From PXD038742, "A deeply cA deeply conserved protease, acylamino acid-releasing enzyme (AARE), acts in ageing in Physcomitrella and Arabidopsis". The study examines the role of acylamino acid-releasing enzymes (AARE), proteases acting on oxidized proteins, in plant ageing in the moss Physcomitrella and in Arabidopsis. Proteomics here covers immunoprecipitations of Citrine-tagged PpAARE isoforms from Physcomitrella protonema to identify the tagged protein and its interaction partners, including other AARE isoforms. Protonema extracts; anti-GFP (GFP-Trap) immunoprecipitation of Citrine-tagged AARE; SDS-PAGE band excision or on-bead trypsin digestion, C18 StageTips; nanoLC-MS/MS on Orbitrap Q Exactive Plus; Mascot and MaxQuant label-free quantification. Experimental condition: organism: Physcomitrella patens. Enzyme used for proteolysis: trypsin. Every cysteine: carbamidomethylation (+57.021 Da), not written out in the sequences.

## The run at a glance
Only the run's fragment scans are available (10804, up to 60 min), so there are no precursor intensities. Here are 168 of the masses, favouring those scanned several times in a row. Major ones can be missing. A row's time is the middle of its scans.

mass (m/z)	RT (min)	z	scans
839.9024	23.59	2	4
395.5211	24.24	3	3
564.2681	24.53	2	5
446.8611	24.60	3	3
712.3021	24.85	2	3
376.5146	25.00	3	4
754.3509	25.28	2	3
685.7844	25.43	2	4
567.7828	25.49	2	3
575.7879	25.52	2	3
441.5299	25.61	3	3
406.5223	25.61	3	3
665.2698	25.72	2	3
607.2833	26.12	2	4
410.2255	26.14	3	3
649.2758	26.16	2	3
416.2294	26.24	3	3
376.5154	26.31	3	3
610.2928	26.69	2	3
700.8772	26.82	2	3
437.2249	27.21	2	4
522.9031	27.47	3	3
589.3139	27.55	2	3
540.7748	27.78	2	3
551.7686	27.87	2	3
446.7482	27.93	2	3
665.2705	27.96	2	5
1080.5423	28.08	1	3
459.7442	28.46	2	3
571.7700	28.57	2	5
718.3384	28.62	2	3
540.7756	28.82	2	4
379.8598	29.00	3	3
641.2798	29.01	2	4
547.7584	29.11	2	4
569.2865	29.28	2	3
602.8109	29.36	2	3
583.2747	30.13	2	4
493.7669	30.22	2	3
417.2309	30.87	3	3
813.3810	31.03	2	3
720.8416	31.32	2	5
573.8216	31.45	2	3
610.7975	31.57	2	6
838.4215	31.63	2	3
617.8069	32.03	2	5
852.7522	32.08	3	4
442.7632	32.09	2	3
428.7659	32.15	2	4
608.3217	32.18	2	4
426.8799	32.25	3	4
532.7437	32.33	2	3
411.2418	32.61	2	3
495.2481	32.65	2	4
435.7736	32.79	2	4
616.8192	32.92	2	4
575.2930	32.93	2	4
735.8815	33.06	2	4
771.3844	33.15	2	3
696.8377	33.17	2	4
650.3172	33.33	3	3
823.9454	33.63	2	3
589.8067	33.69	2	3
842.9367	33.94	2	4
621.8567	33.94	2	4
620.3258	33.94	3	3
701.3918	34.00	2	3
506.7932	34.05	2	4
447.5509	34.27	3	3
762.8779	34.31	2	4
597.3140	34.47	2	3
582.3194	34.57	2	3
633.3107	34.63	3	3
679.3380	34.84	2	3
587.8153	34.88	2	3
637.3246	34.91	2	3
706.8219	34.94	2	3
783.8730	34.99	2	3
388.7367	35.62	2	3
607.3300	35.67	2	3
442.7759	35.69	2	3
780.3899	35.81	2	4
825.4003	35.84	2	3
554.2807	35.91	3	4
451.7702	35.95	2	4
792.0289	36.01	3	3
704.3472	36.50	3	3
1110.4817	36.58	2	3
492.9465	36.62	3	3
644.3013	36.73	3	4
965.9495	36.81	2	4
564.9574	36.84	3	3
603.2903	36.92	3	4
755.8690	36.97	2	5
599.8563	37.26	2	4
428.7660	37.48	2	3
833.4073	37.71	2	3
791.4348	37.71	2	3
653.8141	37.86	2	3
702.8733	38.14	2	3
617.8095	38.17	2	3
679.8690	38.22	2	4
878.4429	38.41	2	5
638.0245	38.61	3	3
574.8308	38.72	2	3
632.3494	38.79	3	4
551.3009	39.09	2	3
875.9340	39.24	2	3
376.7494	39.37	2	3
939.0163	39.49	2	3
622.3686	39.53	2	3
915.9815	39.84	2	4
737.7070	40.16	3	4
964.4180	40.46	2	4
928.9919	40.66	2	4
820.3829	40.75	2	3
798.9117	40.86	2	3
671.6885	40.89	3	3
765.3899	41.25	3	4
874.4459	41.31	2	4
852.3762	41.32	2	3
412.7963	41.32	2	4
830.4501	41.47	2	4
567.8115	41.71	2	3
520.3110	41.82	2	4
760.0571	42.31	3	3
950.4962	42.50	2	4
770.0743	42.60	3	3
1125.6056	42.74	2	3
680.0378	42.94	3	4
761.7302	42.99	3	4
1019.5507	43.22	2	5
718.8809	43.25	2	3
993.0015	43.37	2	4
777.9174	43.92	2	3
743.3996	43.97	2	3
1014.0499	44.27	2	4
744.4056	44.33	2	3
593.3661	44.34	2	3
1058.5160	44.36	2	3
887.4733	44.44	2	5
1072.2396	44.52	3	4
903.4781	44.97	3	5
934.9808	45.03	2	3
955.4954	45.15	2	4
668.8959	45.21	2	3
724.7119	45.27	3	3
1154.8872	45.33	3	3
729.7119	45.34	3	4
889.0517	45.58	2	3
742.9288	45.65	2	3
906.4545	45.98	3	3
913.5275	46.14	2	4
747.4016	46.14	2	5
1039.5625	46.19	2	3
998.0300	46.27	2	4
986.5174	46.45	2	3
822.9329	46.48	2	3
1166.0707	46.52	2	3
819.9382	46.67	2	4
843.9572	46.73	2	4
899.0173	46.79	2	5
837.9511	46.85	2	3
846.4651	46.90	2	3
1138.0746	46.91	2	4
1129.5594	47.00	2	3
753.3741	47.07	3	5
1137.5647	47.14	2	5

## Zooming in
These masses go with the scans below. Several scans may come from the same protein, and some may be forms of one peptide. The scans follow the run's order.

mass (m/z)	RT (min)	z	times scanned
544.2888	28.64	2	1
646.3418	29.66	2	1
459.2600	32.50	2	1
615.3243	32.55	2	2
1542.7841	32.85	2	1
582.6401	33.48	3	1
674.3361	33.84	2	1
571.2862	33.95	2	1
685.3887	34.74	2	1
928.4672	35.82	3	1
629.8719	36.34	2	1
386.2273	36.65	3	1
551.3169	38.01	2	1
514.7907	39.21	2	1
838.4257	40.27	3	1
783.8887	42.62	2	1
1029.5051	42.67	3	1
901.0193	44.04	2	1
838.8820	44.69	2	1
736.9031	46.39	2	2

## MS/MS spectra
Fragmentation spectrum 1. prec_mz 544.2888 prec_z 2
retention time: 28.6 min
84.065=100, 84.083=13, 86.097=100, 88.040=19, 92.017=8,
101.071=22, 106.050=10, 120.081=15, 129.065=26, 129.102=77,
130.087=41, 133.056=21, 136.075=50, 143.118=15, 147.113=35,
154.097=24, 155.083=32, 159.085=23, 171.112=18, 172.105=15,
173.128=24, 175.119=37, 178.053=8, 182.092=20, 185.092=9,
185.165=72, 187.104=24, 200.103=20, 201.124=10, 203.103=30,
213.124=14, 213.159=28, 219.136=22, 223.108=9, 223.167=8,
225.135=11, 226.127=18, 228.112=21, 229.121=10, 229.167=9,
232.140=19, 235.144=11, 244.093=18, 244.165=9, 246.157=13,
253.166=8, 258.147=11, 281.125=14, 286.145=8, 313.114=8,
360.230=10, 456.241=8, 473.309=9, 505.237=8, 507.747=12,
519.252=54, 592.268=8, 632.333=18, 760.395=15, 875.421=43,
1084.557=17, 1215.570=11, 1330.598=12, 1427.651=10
Proposed sequence: VIDQIGTEGR
How sure: 0.99
Could also be: none in contention
Source protein: Vacuolar protein sorting-associated protein 11 homolog (LOC112277570, A0A2K1IDX1, Physcomitrium patens)
Matched peaks: imm(L/I) 86.097, imm(D) 88.040, imm(Q) 101.071, y(1) 175.119, a(2) 185.165, b(2) 213.159, y(2) 232.140, b(4) 456.241, y(5) 519.252, y(6) 632.333, y(7) 760.395, y(8) 875.421

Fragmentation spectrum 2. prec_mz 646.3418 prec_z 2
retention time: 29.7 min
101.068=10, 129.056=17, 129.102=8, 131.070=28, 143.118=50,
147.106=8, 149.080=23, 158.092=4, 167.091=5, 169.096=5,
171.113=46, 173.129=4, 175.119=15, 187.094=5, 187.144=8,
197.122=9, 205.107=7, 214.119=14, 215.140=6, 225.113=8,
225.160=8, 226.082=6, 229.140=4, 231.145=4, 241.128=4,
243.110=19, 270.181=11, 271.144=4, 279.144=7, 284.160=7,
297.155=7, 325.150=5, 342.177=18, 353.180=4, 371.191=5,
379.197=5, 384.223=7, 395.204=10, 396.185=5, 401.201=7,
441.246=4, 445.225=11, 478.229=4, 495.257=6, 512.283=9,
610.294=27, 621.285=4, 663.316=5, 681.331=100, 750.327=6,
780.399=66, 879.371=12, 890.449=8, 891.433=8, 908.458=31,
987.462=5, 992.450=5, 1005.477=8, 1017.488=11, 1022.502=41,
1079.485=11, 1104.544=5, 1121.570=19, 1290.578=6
Proposed sequence: AVVNQVATNGYR
How sure: 0.99
Could also be: none in contention
Source protein: Ribosomal eL28/Mak16 domain-containing protein (LOC112290979, A0A2K1JH76, Physcomitrium patens)
Matched peaks: a(2) 143.118, y(1)-NH3 158.092, b(2) 171.113, y(1) 175.119, internal VN 214.119, internal NQ 243.110, b(3) 270.181, internal VNQ 342.177, b(4) 384.223, y(3) 395.204, internal VVNQ 441.246, b(5)-NH3 495.257, b(5) 512.283, y(5) 610.294, y(6)-H2O 663.316, y(6) 681.331, y(7) 780.399, y(8)-H2O 890.449, y(8)-NH3 891.433, y(8) 908.458, y(9)-NH3 1005.477, y(9) 1022.502, y(10)-NH3 1104.544, y(10) 1121.570

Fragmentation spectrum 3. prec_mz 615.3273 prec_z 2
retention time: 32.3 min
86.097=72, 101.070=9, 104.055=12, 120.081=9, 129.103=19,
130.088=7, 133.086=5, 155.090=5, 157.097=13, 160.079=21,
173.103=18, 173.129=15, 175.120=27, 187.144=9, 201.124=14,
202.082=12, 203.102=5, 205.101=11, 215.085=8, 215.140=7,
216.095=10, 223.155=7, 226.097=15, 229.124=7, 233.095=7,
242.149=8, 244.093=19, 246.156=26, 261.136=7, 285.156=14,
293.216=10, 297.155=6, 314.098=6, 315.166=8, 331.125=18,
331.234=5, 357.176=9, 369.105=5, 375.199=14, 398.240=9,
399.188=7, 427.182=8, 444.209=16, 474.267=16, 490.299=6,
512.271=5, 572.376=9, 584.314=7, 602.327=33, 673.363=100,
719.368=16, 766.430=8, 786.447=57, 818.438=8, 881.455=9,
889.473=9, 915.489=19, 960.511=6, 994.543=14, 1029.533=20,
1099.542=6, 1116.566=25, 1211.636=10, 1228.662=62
Proposed sequence: ISNELAQVEAR
How sure: 0.99
Could also be: none in contention
Source protein: Argonaute family member (LOC112282399, A0A2K1LB40, Physcomitrium patens)
Matched peaks: imm(L/I) 86.097, imm(Q) 101.070, a(2) 173.129, y(1) 175.120, b(2) 201.124, internal SN 202.082, internal NE 244.093, y(2) 246.156, b(3)-H2O 297.155, b(3) 315.166, internal SNE 331.125, internal NEL 357.176, y(3) 375.199, b(4)-NH3 427.182, b(4) 444.209, y(4) 474.267, y(5)-H2O 584.314, y(5) 602.327, y(6) 673.363, y(7) 786.447, y(8) 915.489, y(9) 1029.533, y(10)-NH3 1099.542, y(10) 1116.566

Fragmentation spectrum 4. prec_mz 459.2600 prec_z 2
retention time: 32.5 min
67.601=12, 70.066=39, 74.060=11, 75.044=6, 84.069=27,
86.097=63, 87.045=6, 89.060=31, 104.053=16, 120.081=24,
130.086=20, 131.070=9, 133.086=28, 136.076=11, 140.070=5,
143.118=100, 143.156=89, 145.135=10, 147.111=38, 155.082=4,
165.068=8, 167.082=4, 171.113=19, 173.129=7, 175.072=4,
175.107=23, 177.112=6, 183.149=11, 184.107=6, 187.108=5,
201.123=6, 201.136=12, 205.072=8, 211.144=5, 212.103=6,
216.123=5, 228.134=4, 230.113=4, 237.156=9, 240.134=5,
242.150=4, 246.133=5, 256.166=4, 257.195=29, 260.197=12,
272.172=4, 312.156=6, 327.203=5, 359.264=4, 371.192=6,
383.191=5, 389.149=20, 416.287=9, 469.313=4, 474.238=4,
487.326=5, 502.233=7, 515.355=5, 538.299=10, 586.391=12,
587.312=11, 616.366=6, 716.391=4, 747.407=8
Proposed sequence: AVMEQLVK
How sure: 0.98
Could also be: none in contention
Source protein: Argonaute family member (LOC112282399, A0A2K1LB40, Physcomitrium patens)
Matched peaks: imm(L/I) 86.097, imm(M) 104.053, y(1)-NH3 130.086, a(2) 143.118, y(1) 147.111, b(2) 171.113, y(3) 359.264, internal EQL 371.192, internal MEQ 389.149, y(4)-H2O 469.313, y(4) 487.326, internal MEQL 502.233, y(5) 616.366, y(6) 747.407

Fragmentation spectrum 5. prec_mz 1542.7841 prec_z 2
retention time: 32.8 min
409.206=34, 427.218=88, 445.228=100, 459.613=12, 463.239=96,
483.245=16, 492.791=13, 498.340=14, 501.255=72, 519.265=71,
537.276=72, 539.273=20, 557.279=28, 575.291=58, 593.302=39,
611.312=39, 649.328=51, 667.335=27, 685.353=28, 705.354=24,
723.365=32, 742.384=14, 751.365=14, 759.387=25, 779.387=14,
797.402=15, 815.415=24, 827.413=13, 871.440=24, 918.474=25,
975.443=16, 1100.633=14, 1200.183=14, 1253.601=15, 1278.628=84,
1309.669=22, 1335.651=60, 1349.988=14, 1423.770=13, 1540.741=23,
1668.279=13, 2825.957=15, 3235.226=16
Proposed sequence: unknown

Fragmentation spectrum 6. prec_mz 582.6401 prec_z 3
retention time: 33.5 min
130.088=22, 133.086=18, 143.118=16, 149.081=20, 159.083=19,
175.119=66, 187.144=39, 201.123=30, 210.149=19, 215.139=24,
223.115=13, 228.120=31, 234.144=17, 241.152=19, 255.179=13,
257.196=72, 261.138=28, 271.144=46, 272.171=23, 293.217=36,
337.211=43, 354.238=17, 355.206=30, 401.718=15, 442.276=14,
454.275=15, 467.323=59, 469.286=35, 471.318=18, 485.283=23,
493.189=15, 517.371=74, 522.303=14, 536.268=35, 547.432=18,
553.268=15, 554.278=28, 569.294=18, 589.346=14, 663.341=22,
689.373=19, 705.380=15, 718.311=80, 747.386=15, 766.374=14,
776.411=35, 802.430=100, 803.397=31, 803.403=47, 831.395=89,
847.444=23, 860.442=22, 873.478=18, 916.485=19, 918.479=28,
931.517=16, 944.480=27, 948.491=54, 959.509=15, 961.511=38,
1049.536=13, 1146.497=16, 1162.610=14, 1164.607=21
Proposed sequence: STDRSGNILPGTVVDSK
How sure: 0.90
Could also be: none in contention
Source protein: Argonaute family member (LOC112282399, A0A2K1LB40, Physcomitrium patens)
Matched peaks: y(1)-NH3 130.088, y(2) 234.144, y(8)^2 401.718, y(7) 705.380, b(7) 718.311, y(8) 802.430, a(8) 803.397, b(8) 831.395, a(9) 916.485, b(9) 944.480

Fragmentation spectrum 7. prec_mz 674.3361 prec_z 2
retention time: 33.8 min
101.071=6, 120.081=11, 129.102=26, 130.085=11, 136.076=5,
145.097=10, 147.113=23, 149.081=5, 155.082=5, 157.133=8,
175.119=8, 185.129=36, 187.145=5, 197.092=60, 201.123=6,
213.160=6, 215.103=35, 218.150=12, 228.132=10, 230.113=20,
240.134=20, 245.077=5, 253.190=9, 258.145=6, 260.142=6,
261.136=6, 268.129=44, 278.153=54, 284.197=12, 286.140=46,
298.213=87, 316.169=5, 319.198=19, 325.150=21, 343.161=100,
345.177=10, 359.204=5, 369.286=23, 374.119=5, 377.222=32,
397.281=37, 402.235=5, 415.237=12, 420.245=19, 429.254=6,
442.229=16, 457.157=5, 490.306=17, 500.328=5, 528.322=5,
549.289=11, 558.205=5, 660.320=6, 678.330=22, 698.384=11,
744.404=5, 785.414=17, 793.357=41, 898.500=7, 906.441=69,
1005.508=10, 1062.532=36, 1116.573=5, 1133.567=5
Proposed sequence: [Acetyl]-ATAGVLDEETTAK
How sure: 0.99
Could also be: none in contention
Source protein: Uncharacterized protein (LOC112274364, A0A2K1IS33, Physcomitrium patens)
Matched peaks: y(1)-H2O 129.102, y(1)-NH3 130.085, y(1) 147.113, b(2)-H2O 197.092, y(2)-NH3 201.123, internal VL 213.160, b(2) 215.103, y(2) 218.150, internal AGV 228.132, internal TAG 230.113, internal DE 245.077, a(3) 258.145, b(3)-H2O 268.129, b(3) 286.140, y(3) 319.198, b(4)-H2O 325.150, b(4) 343.161, internal DEE 374.119, y(4)-H2O 402.235, y(4) 420.245, b(5) 442.229, y(5) 549.289, y(6)-H2O 660.320, y(6) 678.330, y(7) 793.357, y(8) 906.441, y(9) 1005.508, y(10) 1062.532, y(11) 1133.567

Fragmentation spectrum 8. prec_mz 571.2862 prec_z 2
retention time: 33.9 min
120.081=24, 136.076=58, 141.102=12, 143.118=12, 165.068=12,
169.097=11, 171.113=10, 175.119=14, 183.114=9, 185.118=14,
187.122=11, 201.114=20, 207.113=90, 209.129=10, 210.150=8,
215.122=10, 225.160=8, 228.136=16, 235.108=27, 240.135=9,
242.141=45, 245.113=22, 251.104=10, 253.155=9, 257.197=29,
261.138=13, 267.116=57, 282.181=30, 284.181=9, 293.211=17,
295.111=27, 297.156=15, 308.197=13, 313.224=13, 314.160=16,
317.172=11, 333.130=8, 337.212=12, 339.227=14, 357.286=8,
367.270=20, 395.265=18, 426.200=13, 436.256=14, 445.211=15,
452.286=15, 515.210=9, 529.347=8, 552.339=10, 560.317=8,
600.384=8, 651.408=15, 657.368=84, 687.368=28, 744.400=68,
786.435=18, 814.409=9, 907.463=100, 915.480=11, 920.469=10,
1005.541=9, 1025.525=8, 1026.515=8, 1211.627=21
Proposed sequence: SFYSPNLGTR
How sure: 0.99
Could also be: none in contention
Source protein: Argonaute family member (LOC112282399, A0A2K1LB40, Physcomitrium patens)
Matched peaks: imm(F) 120.081, imm(Y) 136.076, y(1) 175.119, a(2) 207.113, b(2) 235.108, y(5) 560.317, y(6) 657.368, y(7) 744.400, y(8) 907.463

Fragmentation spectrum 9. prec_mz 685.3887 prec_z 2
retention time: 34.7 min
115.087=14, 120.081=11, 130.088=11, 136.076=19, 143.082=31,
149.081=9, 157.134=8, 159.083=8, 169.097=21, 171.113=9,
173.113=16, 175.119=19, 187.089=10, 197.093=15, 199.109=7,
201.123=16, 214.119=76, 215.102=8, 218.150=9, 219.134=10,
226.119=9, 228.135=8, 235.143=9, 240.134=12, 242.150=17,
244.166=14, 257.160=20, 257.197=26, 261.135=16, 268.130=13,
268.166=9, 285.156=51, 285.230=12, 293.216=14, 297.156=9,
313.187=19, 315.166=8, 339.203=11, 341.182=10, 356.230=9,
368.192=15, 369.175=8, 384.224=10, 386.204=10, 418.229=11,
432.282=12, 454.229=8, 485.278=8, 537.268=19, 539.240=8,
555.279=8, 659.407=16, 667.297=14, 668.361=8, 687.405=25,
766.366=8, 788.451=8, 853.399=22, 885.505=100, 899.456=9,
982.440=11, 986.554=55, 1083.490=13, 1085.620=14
Proposed sequence: AAAAVTPEGGLTIAK
How sure: 0.99
Could also be: none in contention
Source protein: Uncharacterized protein (LOC112274364, A0A2K1IS33, Physcomitrium patens)
Matched peaks: a(2) 115.087, y(1)-NH3 130.088, b(2) 143.082, internal AV 171.113, internal TP 199.109, y(2)-NH3 201.123, b(3) 214.119, y(2) 218.150, internal GGL 228.135, internal AAV 242.150, a(4) 257.160, b(4) 285.156, internal AAAV 313.187, a(5) 356.230, b(5) 384.224, y(4) 432.282, internal PEGGL 454.229, internal PEGGLT 555.279, y(7) 659.407, y(8) 788.451, y(9) 885.505, y(10) 986.554, y(11) 1085.620

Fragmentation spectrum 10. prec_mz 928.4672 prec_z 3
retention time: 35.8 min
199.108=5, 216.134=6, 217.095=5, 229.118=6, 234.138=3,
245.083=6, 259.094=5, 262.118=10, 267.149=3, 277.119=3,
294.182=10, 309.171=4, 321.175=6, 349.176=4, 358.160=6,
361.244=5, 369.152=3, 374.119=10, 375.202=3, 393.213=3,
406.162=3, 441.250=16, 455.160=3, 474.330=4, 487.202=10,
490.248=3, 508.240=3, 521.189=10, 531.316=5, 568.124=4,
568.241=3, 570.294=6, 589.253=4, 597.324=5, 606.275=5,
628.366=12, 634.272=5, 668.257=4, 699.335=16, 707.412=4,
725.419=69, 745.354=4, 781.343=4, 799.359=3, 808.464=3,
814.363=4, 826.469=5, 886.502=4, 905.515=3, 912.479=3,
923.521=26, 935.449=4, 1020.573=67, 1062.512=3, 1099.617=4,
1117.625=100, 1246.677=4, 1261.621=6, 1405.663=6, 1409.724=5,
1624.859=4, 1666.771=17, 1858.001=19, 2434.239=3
Proposed sequence: FNSGPTQEQAVSKYEPPPTPPPISSK
How sure: 0.90
Could also be: none in contention
Source protein: Argonaute family member (LOC112282399, A0A2K1LB40, Physcomitrium patens)
Matched peaks: internal PT 199.108, y(2)-H2O 216.134, b(2) 262.118, y(3) 321.175, internal PPPT 393.213, internal SKYE 508.240, y(5) 531.316, y(6) 628.366, y(7)-H2O 707.412, y(7) 725.419, y(8)-H2O 808.464, y(8) 826.469, y(9)-H2O 905.515, y(9) 923.521, y(10) 1020.573, y(11)-H2O 1099.617, y(11) 1117.625, y(12) 1246.677, y(13) 1409.724, y(15) 1624.859, b(15) 1666.771

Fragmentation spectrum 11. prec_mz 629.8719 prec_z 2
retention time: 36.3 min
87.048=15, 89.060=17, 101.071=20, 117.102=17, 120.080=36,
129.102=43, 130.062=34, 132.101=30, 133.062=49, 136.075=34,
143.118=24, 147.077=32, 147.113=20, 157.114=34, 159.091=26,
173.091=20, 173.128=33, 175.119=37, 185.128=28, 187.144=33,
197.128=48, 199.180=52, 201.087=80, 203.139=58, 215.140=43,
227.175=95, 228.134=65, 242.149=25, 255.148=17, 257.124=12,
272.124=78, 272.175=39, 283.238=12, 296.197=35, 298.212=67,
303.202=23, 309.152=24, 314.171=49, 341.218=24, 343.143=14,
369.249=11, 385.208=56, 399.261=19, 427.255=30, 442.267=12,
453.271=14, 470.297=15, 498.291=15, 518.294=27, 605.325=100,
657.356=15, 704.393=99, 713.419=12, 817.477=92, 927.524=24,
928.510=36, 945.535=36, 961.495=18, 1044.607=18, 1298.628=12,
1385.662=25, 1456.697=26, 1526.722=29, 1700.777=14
Proposed sequence: LTVQLVSGSAGVK
How sure: 0.99
Could also be: none in contention
Source protein: D-3-phosphoglycerate dehydrogenase (LOC112283302, A0A2K1L7G3, Physcomitrium patens)
Matched peaks: imm(Q) 101.071, y(1)-H2O 129.102, y(1) 147.113, a(2) 187.144, b(2)-H2O 197.128, b(2) 215.140, internal AGV 228.134, b(3)-H2O 296.197, y(3) 303.202, internal VQL 341.218, b(4) 442.267, y(6) 518.294, y(7) 605.325, y(8) 704.393, y(9) 817.477, y(10)-H2O 927.524, y(10)-NH3 928.510, y(10) 945.535, y(11) 1044.607

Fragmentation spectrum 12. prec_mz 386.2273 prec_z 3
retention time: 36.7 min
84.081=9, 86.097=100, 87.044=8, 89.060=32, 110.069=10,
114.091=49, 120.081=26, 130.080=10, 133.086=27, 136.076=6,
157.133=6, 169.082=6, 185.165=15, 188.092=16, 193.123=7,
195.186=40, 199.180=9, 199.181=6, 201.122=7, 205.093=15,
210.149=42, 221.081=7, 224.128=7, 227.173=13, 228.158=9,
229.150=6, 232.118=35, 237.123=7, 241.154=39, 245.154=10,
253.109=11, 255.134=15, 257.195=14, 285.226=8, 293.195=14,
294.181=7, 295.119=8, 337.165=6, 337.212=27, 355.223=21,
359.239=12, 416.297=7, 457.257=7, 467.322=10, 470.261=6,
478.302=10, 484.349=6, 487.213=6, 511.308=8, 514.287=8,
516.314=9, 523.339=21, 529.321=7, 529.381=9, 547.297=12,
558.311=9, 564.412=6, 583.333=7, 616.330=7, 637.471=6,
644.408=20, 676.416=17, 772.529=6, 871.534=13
Proposed sequence: LGDGGLDILRK
How sure: 0.90
Could also be: none in contention
Source protein: D-3-phosphoglycerate dehydrogenase (LOC112283302, A0A2K1L7G3, Physcomitrium patens)
Matched peaks: imm(K-NH3) 84.081, imm(L/I) 86.097, y(3) 416.297, y(4) 529.381, y(5) 644.408, y(8) 871.534

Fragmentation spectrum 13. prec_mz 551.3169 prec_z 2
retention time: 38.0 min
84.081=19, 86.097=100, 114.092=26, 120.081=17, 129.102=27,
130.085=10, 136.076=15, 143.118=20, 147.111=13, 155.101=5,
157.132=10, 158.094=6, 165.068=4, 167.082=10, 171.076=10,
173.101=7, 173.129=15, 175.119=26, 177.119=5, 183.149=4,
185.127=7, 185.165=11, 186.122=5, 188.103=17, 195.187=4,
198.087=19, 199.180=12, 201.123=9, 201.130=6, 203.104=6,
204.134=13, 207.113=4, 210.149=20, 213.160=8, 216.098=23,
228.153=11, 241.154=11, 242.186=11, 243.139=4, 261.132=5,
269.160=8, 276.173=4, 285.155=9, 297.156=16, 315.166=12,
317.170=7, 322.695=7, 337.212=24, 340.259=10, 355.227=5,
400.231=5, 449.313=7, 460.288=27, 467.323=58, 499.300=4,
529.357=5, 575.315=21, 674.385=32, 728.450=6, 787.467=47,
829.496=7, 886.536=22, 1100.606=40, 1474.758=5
Proposed sequence: NTVLVDALTR
How sure: 0.99
Could also be: none in contention
Source protein: Argonaute family member (LOC112282399, A0A2K1LB40, Physcomitrium patens)
Matched peaks: imm(L/I) 86.097, y(1)-NH3 158.094, y(1) 175.119, a(2) 188.103, b(2)-H2O 198.087, b(2) 216.098, b(3)-H2O 297.156, b(3) 315.166, y(4) 460.288, y(5) 575.315, y(6) 674.385, y(7) 787.467, y(8) 886.536

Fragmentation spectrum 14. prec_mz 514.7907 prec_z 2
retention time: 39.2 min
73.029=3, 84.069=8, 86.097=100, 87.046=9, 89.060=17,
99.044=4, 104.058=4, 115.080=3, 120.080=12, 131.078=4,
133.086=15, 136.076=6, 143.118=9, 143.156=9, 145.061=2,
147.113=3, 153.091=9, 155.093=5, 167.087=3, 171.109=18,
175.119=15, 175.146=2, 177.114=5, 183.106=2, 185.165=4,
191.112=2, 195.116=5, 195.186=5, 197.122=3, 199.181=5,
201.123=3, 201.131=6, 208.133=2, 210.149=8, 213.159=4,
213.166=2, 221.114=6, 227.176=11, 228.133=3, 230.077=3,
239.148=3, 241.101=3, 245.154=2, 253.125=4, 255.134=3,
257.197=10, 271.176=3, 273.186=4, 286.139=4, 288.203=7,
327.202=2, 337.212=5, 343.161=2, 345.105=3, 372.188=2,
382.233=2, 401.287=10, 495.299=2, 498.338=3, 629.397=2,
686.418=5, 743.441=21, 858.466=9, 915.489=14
Relative to scan 12, this peptide measures about 128.09 Da lighter. Shifted by that mass: that scan's y(3) to 288.203 (y(2) here), y(4) to 401.287 (y(3) here), y(8) to 743.441 (y(7) here).
Proposed sequence: LGDGGLDILR
How sure: 0.99
Could also be: none in contention
Source protein: D-3-phosphoglycerate dehydrogenase (LOC112283302, A0A2K1L7G3, Physcomitrium patens)
Matched peaks: imm(L/I) 86.097, a(2) 143.118, y(1) 175.119, internal IL-CO 199.181, internal IL 227.176, internal GGL 228.133, internal GDG 230.077, y(2)-NH3 271.176, b(3) 286.139, y(2) 288.203, b(4) 343.161, y(3) 401.287, y(5) 629.397, y(6) 686.418, y(7) 743.441, y(8) 858.466, y(9) 915.489

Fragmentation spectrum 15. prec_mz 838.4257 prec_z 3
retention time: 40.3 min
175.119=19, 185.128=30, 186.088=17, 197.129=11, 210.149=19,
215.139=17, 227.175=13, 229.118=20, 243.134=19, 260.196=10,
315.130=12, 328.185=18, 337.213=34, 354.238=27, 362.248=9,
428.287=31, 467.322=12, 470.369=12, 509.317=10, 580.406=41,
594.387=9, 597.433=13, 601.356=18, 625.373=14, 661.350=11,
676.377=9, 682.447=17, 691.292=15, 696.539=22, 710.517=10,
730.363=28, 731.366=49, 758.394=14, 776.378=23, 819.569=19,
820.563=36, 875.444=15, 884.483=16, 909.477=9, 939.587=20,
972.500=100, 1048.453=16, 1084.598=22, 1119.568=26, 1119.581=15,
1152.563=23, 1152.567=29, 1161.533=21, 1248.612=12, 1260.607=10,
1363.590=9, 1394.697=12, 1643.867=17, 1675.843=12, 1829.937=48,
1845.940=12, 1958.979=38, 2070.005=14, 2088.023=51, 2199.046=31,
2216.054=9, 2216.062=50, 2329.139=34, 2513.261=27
Proposed sequence: ISGLTHQATNELEFPVDENGTLK
How sure: 0.90
Could also be: none in contention
Source protein: Argonaute family member (LOC112282399, A0A2K1LB40, Physcomitrium patens)
Matched peaks: y(2) 260.196, y(6) 661.350, y(7) 776.378, y(8) 875.444, b(9) 909.477, y(9) 972.500, y(10) 1119.568, b(11) 1152.563, y(11) 1248.612, b(13) 1394.697, parent 2513.261

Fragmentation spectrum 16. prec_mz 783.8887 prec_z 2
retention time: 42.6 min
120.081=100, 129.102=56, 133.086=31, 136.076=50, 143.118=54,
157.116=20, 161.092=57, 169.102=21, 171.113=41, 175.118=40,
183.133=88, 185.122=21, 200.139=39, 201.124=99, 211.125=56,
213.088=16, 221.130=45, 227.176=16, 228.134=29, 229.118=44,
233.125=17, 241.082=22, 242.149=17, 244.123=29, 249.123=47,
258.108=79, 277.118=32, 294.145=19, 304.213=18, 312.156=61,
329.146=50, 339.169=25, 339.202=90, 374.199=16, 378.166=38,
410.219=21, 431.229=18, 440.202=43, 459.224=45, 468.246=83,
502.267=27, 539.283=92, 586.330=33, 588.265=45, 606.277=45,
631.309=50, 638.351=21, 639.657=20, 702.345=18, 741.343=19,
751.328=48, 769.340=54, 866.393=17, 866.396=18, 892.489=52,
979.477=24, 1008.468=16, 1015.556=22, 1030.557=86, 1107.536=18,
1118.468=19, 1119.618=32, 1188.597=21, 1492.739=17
Proposed sequence: EVTFEYPIQEAVAA
How sure: 0.99
Could also be: none in contention
Source protein: 40S ribosomal protein S7 (LOC112276998, A9TXW9, Physcomitrium patens)
Matched peaks: imm(F) 120.081, imm(Y) 136.076, y(2) 161.092, a(2) 201.124, b(2) 229.118, y(3)-H2O 242.149, b(3)-H2O 312.156, internal QEA 329.146, internal PIQ 339.202, internal TFE 378.166, b(4)-H2O 459.224, internal PIQE 468.246, internal YPIQ 502.267, internal PIQEA 539.283, b(5)-H2O 588.265, b(5) 606.277, internal PIQEAV 638.351, a(6) 741.343, b(6)-H2O 751.328, b(6) 769.340, b(7) 866.393, b(8) 979.477, b(9) 1107.536

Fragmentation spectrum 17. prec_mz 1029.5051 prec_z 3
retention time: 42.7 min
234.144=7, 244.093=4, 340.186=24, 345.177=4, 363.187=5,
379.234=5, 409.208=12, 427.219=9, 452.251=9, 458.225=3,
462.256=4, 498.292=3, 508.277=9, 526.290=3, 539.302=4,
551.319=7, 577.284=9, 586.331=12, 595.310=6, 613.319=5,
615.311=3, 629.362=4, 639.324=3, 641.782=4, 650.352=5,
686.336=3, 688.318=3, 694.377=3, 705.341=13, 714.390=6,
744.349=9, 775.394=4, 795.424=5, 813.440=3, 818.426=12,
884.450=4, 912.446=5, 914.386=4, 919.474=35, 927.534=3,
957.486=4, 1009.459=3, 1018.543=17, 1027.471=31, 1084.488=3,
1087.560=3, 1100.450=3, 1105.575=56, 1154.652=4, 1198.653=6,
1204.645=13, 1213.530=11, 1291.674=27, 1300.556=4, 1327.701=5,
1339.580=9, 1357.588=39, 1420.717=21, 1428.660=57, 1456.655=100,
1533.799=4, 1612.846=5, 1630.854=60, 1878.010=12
Proposed sequence: ISEEREPADGESGVPLESVSVTIQDVESK
How sure: 0.99
Could also be: none in contention
Source protein: D-3-phosphoglycerate dehydrogenase (LOC112283302, A0A2K1L7G3, Physcomitrium patens)
Matched peaks: y(2) 234.144, internal QD 244.093, internal PLE 340.186, y(3)-H2O 345.177, y(3) 363.187, internal PLES 427.219, internal TIQD 458.225, y(4) 462.256, internal PLESV 526.290, y(5) 577.284, internal PLESVS 613.319, b(5) 615.311, b(12)-H2O^2 641.782, y(6)-NH3 688.318, y(6) 705.341, b(6) 744.349, y(7) 818.426, a(8) 884.450, b(8) 912.446, y(8) 919.474, b(9)-H2O 1009.459, y(9) 1018.543, b(9) 1027.471, b(10) 1084.488, y(10)-H2O 1087.560, y(10) 1105.575, y(11) 1204.645, b(11) 1213.530, y(12) 1291.674, b(12) 1300.556, b(13)-H2O 1339.580, b(13) 1357.588, y(13) 1420.717, a(14) 1428.660, b(14) 1456.655, y(14) 1533.799, y(15)-H2O 1612.846, y(15) 1630.854

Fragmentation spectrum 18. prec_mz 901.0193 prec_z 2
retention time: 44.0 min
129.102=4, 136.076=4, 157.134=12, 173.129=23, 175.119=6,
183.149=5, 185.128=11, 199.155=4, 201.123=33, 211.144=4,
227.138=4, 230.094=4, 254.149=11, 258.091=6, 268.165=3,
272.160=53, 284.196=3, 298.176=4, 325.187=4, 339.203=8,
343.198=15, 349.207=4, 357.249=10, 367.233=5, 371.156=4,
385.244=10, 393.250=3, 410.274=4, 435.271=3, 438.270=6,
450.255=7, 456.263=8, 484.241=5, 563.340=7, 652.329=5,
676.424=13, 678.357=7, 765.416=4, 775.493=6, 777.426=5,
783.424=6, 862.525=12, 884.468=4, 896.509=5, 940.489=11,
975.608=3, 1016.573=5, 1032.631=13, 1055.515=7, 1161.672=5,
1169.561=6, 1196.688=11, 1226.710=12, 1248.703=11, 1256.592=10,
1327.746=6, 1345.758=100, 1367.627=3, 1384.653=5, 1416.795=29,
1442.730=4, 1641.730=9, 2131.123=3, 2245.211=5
Proposed sequence: TVAIAPSEGLSVLLTTTK
How sure: 0.99
Could also be: none in contention
Source protein: Ribosomal eL28/Mak16 domain-containing protein (LOC112290979, A0A2K1JH76, Physcomitrium patens)
Matched peaks: y(1)-H2O 129.102, internal AI-CO 157.134, a(2) 173.129, internal AI 185.128, b(2) 201.123, b(3)-H2O 254.149, b(3) 272.160, internal VAI 284.196, y(3) 349.207, a(4) 357.249, b(4)-H2O 367.233, internal PSEG 371.156, b(4) 385.244, b(5)-H2O 438.270, y(4) 450.255, internal PSEGL 484.241, y(5) 563.340, y(6) 676.424, y(7) 775.493, y(8) 862.525, y(9) 975.608, y(10) 1032.631, y(11) 1161.672, y(12) 1248.703, y(13)-H2O 1327.746, y(13) 1345.758, y(14) 1416.795

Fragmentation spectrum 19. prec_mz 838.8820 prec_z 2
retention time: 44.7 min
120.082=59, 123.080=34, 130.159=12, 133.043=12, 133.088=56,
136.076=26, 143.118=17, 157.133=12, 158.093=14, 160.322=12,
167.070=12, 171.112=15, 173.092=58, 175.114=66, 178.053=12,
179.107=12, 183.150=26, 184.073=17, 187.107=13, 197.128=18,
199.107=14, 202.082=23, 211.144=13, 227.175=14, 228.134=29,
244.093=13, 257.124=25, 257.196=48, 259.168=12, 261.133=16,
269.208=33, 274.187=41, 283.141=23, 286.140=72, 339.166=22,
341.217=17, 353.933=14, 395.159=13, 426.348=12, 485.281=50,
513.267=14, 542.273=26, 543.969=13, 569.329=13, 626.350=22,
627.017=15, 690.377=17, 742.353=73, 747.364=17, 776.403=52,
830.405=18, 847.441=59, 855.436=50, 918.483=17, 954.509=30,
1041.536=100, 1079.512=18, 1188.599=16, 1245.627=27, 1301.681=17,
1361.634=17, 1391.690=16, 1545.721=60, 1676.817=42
Proposed sequence: NSDDGFSVIAEYFGR
How sure: 0.99
Could also be: none in contention
Source protein: Vacuolar protein sorting-associated protein 11 homolog (LOC112277570, A0A2K1IDX1, Physcomitrium patens)
Matched peaks: imm(F) 120.082, imm(Y) 136.076, y(1)-NH3 158.093, b(2)-H2O 184.073, b(2) 202.082, y(4) 542.273, y(6) 742.353, y(7) 855.436, y(8) 954.509, y(9) 1041.536, y(10) 1188.599, y(11) 1245.627

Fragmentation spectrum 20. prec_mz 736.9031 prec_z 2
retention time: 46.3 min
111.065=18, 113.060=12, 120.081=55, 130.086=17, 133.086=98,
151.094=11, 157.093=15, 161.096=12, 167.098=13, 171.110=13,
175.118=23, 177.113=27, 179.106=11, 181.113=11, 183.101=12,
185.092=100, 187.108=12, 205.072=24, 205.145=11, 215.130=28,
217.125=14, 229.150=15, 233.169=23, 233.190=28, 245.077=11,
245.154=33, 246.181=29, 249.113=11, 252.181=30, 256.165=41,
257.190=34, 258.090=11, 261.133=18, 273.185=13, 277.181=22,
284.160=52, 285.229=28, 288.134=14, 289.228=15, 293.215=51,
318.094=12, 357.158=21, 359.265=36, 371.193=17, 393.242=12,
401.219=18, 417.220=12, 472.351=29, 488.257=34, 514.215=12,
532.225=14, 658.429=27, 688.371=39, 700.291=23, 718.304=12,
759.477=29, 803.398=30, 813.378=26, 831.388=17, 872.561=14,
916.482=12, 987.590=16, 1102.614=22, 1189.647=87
Proposed sequence: [Acetyl]-AAVSDDLTWLLVK
How sure: 0.99
Could also be: none in contention
Source protein: Ribosomal eL28/Mak16 domain-containing protein (LOC112290979, A0A2K1JH76, Physcomitrium patens)
Matched peaks: y(1)-NH3 130.086, b(2) 185.092, y(2) 246.181, a(3) 256.165, b(3) 284.160, internal SDD 318.094, y(3) 359.265, b(4) 371.193, internal LTW 401.219, y(4) 472.351, y(5) 658.429, y(6) 759.477, y(7) 872.561, y(8) 987.590, y(9) 1102.614, y(10) 1189.647

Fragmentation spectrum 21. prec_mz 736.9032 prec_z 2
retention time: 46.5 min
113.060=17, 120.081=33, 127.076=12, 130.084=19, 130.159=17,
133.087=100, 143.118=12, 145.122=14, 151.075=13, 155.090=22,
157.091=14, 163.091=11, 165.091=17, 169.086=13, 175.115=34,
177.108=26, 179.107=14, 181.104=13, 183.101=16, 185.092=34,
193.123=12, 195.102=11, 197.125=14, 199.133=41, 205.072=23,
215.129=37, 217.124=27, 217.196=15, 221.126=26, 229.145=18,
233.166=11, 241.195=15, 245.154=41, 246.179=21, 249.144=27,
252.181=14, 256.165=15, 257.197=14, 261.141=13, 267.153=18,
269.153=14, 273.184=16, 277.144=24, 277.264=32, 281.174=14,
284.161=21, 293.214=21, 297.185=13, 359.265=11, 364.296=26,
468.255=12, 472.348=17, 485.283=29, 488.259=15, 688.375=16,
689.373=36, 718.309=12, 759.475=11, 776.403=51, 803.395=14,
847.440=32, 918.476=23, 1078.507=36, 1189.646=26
The same precursor as scan 20 and at about the same time. The peaks in common include scan 20's b(2), b(3), y(2), y(3), y(4), y(6) and y(10).
Proposed sequence: [Acetyl]-AAVSDDLTWLLVK
How sure: 0.90
Could also be: none in contention
Source protein: Ribosomal eL28/Mak16 domain-containing protein (LOC112290979, A0A2K1JH76, Physcomitrium patens)
Matched peaks: y(1)-NH3 130.084, b(2) 185.092, y(2) 246.179, a(3) 256.165, b(3) 284.161, y(3) 359.265, y(4) 472.348, y(6) 759.475, y(10) 1189.646

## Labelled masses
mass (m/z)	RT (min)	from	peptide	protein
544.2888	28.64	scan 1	VIDQIGTEGR	Vacuolar protein sorting-associated protein 11 homolog (A0A2K1IDX1)
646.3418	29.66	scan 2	AVVNQVATNGYR	Ribosomal eL28/Mak16 domain-containing protein (A0A2K1JH76)
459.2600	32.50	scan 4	AVMEQLVK	Argonaute family member (A0A2K1LB40)
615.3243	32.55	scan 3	ISNELAQVEAR	Argonaute family member (A0A2K1LB40)
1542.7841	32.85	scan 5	not assigned	-
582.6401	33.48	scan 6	STDRSGNILPGTVVDSK	Argonaute family member (A0A2K1LB40)
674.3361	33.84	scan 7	[Acetyl]-ATAGVLDEETTAK	Uncharacterized protein (A0A2K1IS33)
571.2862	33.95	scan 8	SFYSPNLGTR	Argonaute family member (A0A2K1LB40)
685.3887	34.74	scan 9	AAAAVTPEGGLTIAK	Uncharacterized protein (A0A2K1IS33)
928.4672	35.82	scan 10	FNSGPTQEQAVSKYEPPPTPPPISSK	Argonaute family member (A0A2K1LB40)
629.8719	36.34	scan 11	LTVQLVSGSAGVK	D-3-phosphoglycerate dehydrogenase (A0A2K1L7G3)
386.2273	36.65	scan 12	LGDGGLDILRK	D-3-phosphoglycerate dehydrogenase (A0A2K1L7G3)
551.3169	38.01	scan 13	NTVLVDALTR	Argonaute family member (A0A2K1LB40)
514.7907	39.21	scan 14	LGDGGLDILR	D-3-phosphoglycerate dehydrogenase (A0A2K1L7G3)
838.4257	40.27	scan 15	ISGLTHQATNELEFPVDENGTLK	Argonaute family member (A0A2K1LB40)
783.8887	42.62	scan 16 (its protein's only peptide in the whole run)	EVTFEYPIQEAVAA	40S ribosomal protein S7 (A9TXW9) (rests on one peptide)
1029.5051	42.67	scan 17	ISEEREPADGESGVPLESVSVTIQDVESK	D-3-phosphoglycerate dehydrogenase (A0A2K1L7G3)
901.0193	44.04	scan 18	TVAIAPSEGLSVLLTTTK	Ribosomal eL28/Mak16 domain-containing protein (A0A2K1JH76)
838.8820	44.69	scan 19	NSDDGFSVIAEYFGR	Vacuolar protein sorting-associated protein 11 homolog (A0A2K1IDX1)
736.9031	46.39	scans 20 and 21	[Acetyl]-AAVSDDLTWLLVK	Ribosomal eL28/Mak16 domain-containing protein (A0A2K1JH76)

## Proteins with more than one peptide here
- Scans 1 and 19: 2 peptides of Vacuolar protein sorting-associated protein 11 homolog (LOC112277570, A0A2K1IDX1, Physcomitrium patens). These scans cover residues 224-233 and 986-1000 of its 1024 residues.
- Scans 2, 18, 20 and 21: 3 peptides of Ribosomal eL28/Mak16 domain-containing protein (LOC112290979, A0A2K1JH76, Physcomitrium patens). These scans cover residues 39-51, 93-110 and 136-147 of its 185 residues.
- Scans 3, 4, 6, 8, 10, 13 and 15: 7 peptides of Argonaute family member (LOC112282399, A0A2K1LB40, Physcomitrium patens). These scans cover residues 297-322, 374-381, 486-495, 583-605, 700-710, 880-889 and 1047-1063 of its 1197 residues.
- Scans 7 and 9: 2 peptides of Uncharacterized protein (LOC112274364, A0A2K1IS33, Physcomitrium patens). These scans cover residues 2-14 and 325-339 of its 428 residues.
- Scans 11, 12, 14 and 17: 4 peptides of D-3-phosphoglycerate dehydrogenase (LOC112283302, A0A2K1L7G3, Physcomitrium patens). These scans cover residues 212-222, 543-555 and 608-636 of its 749 residues.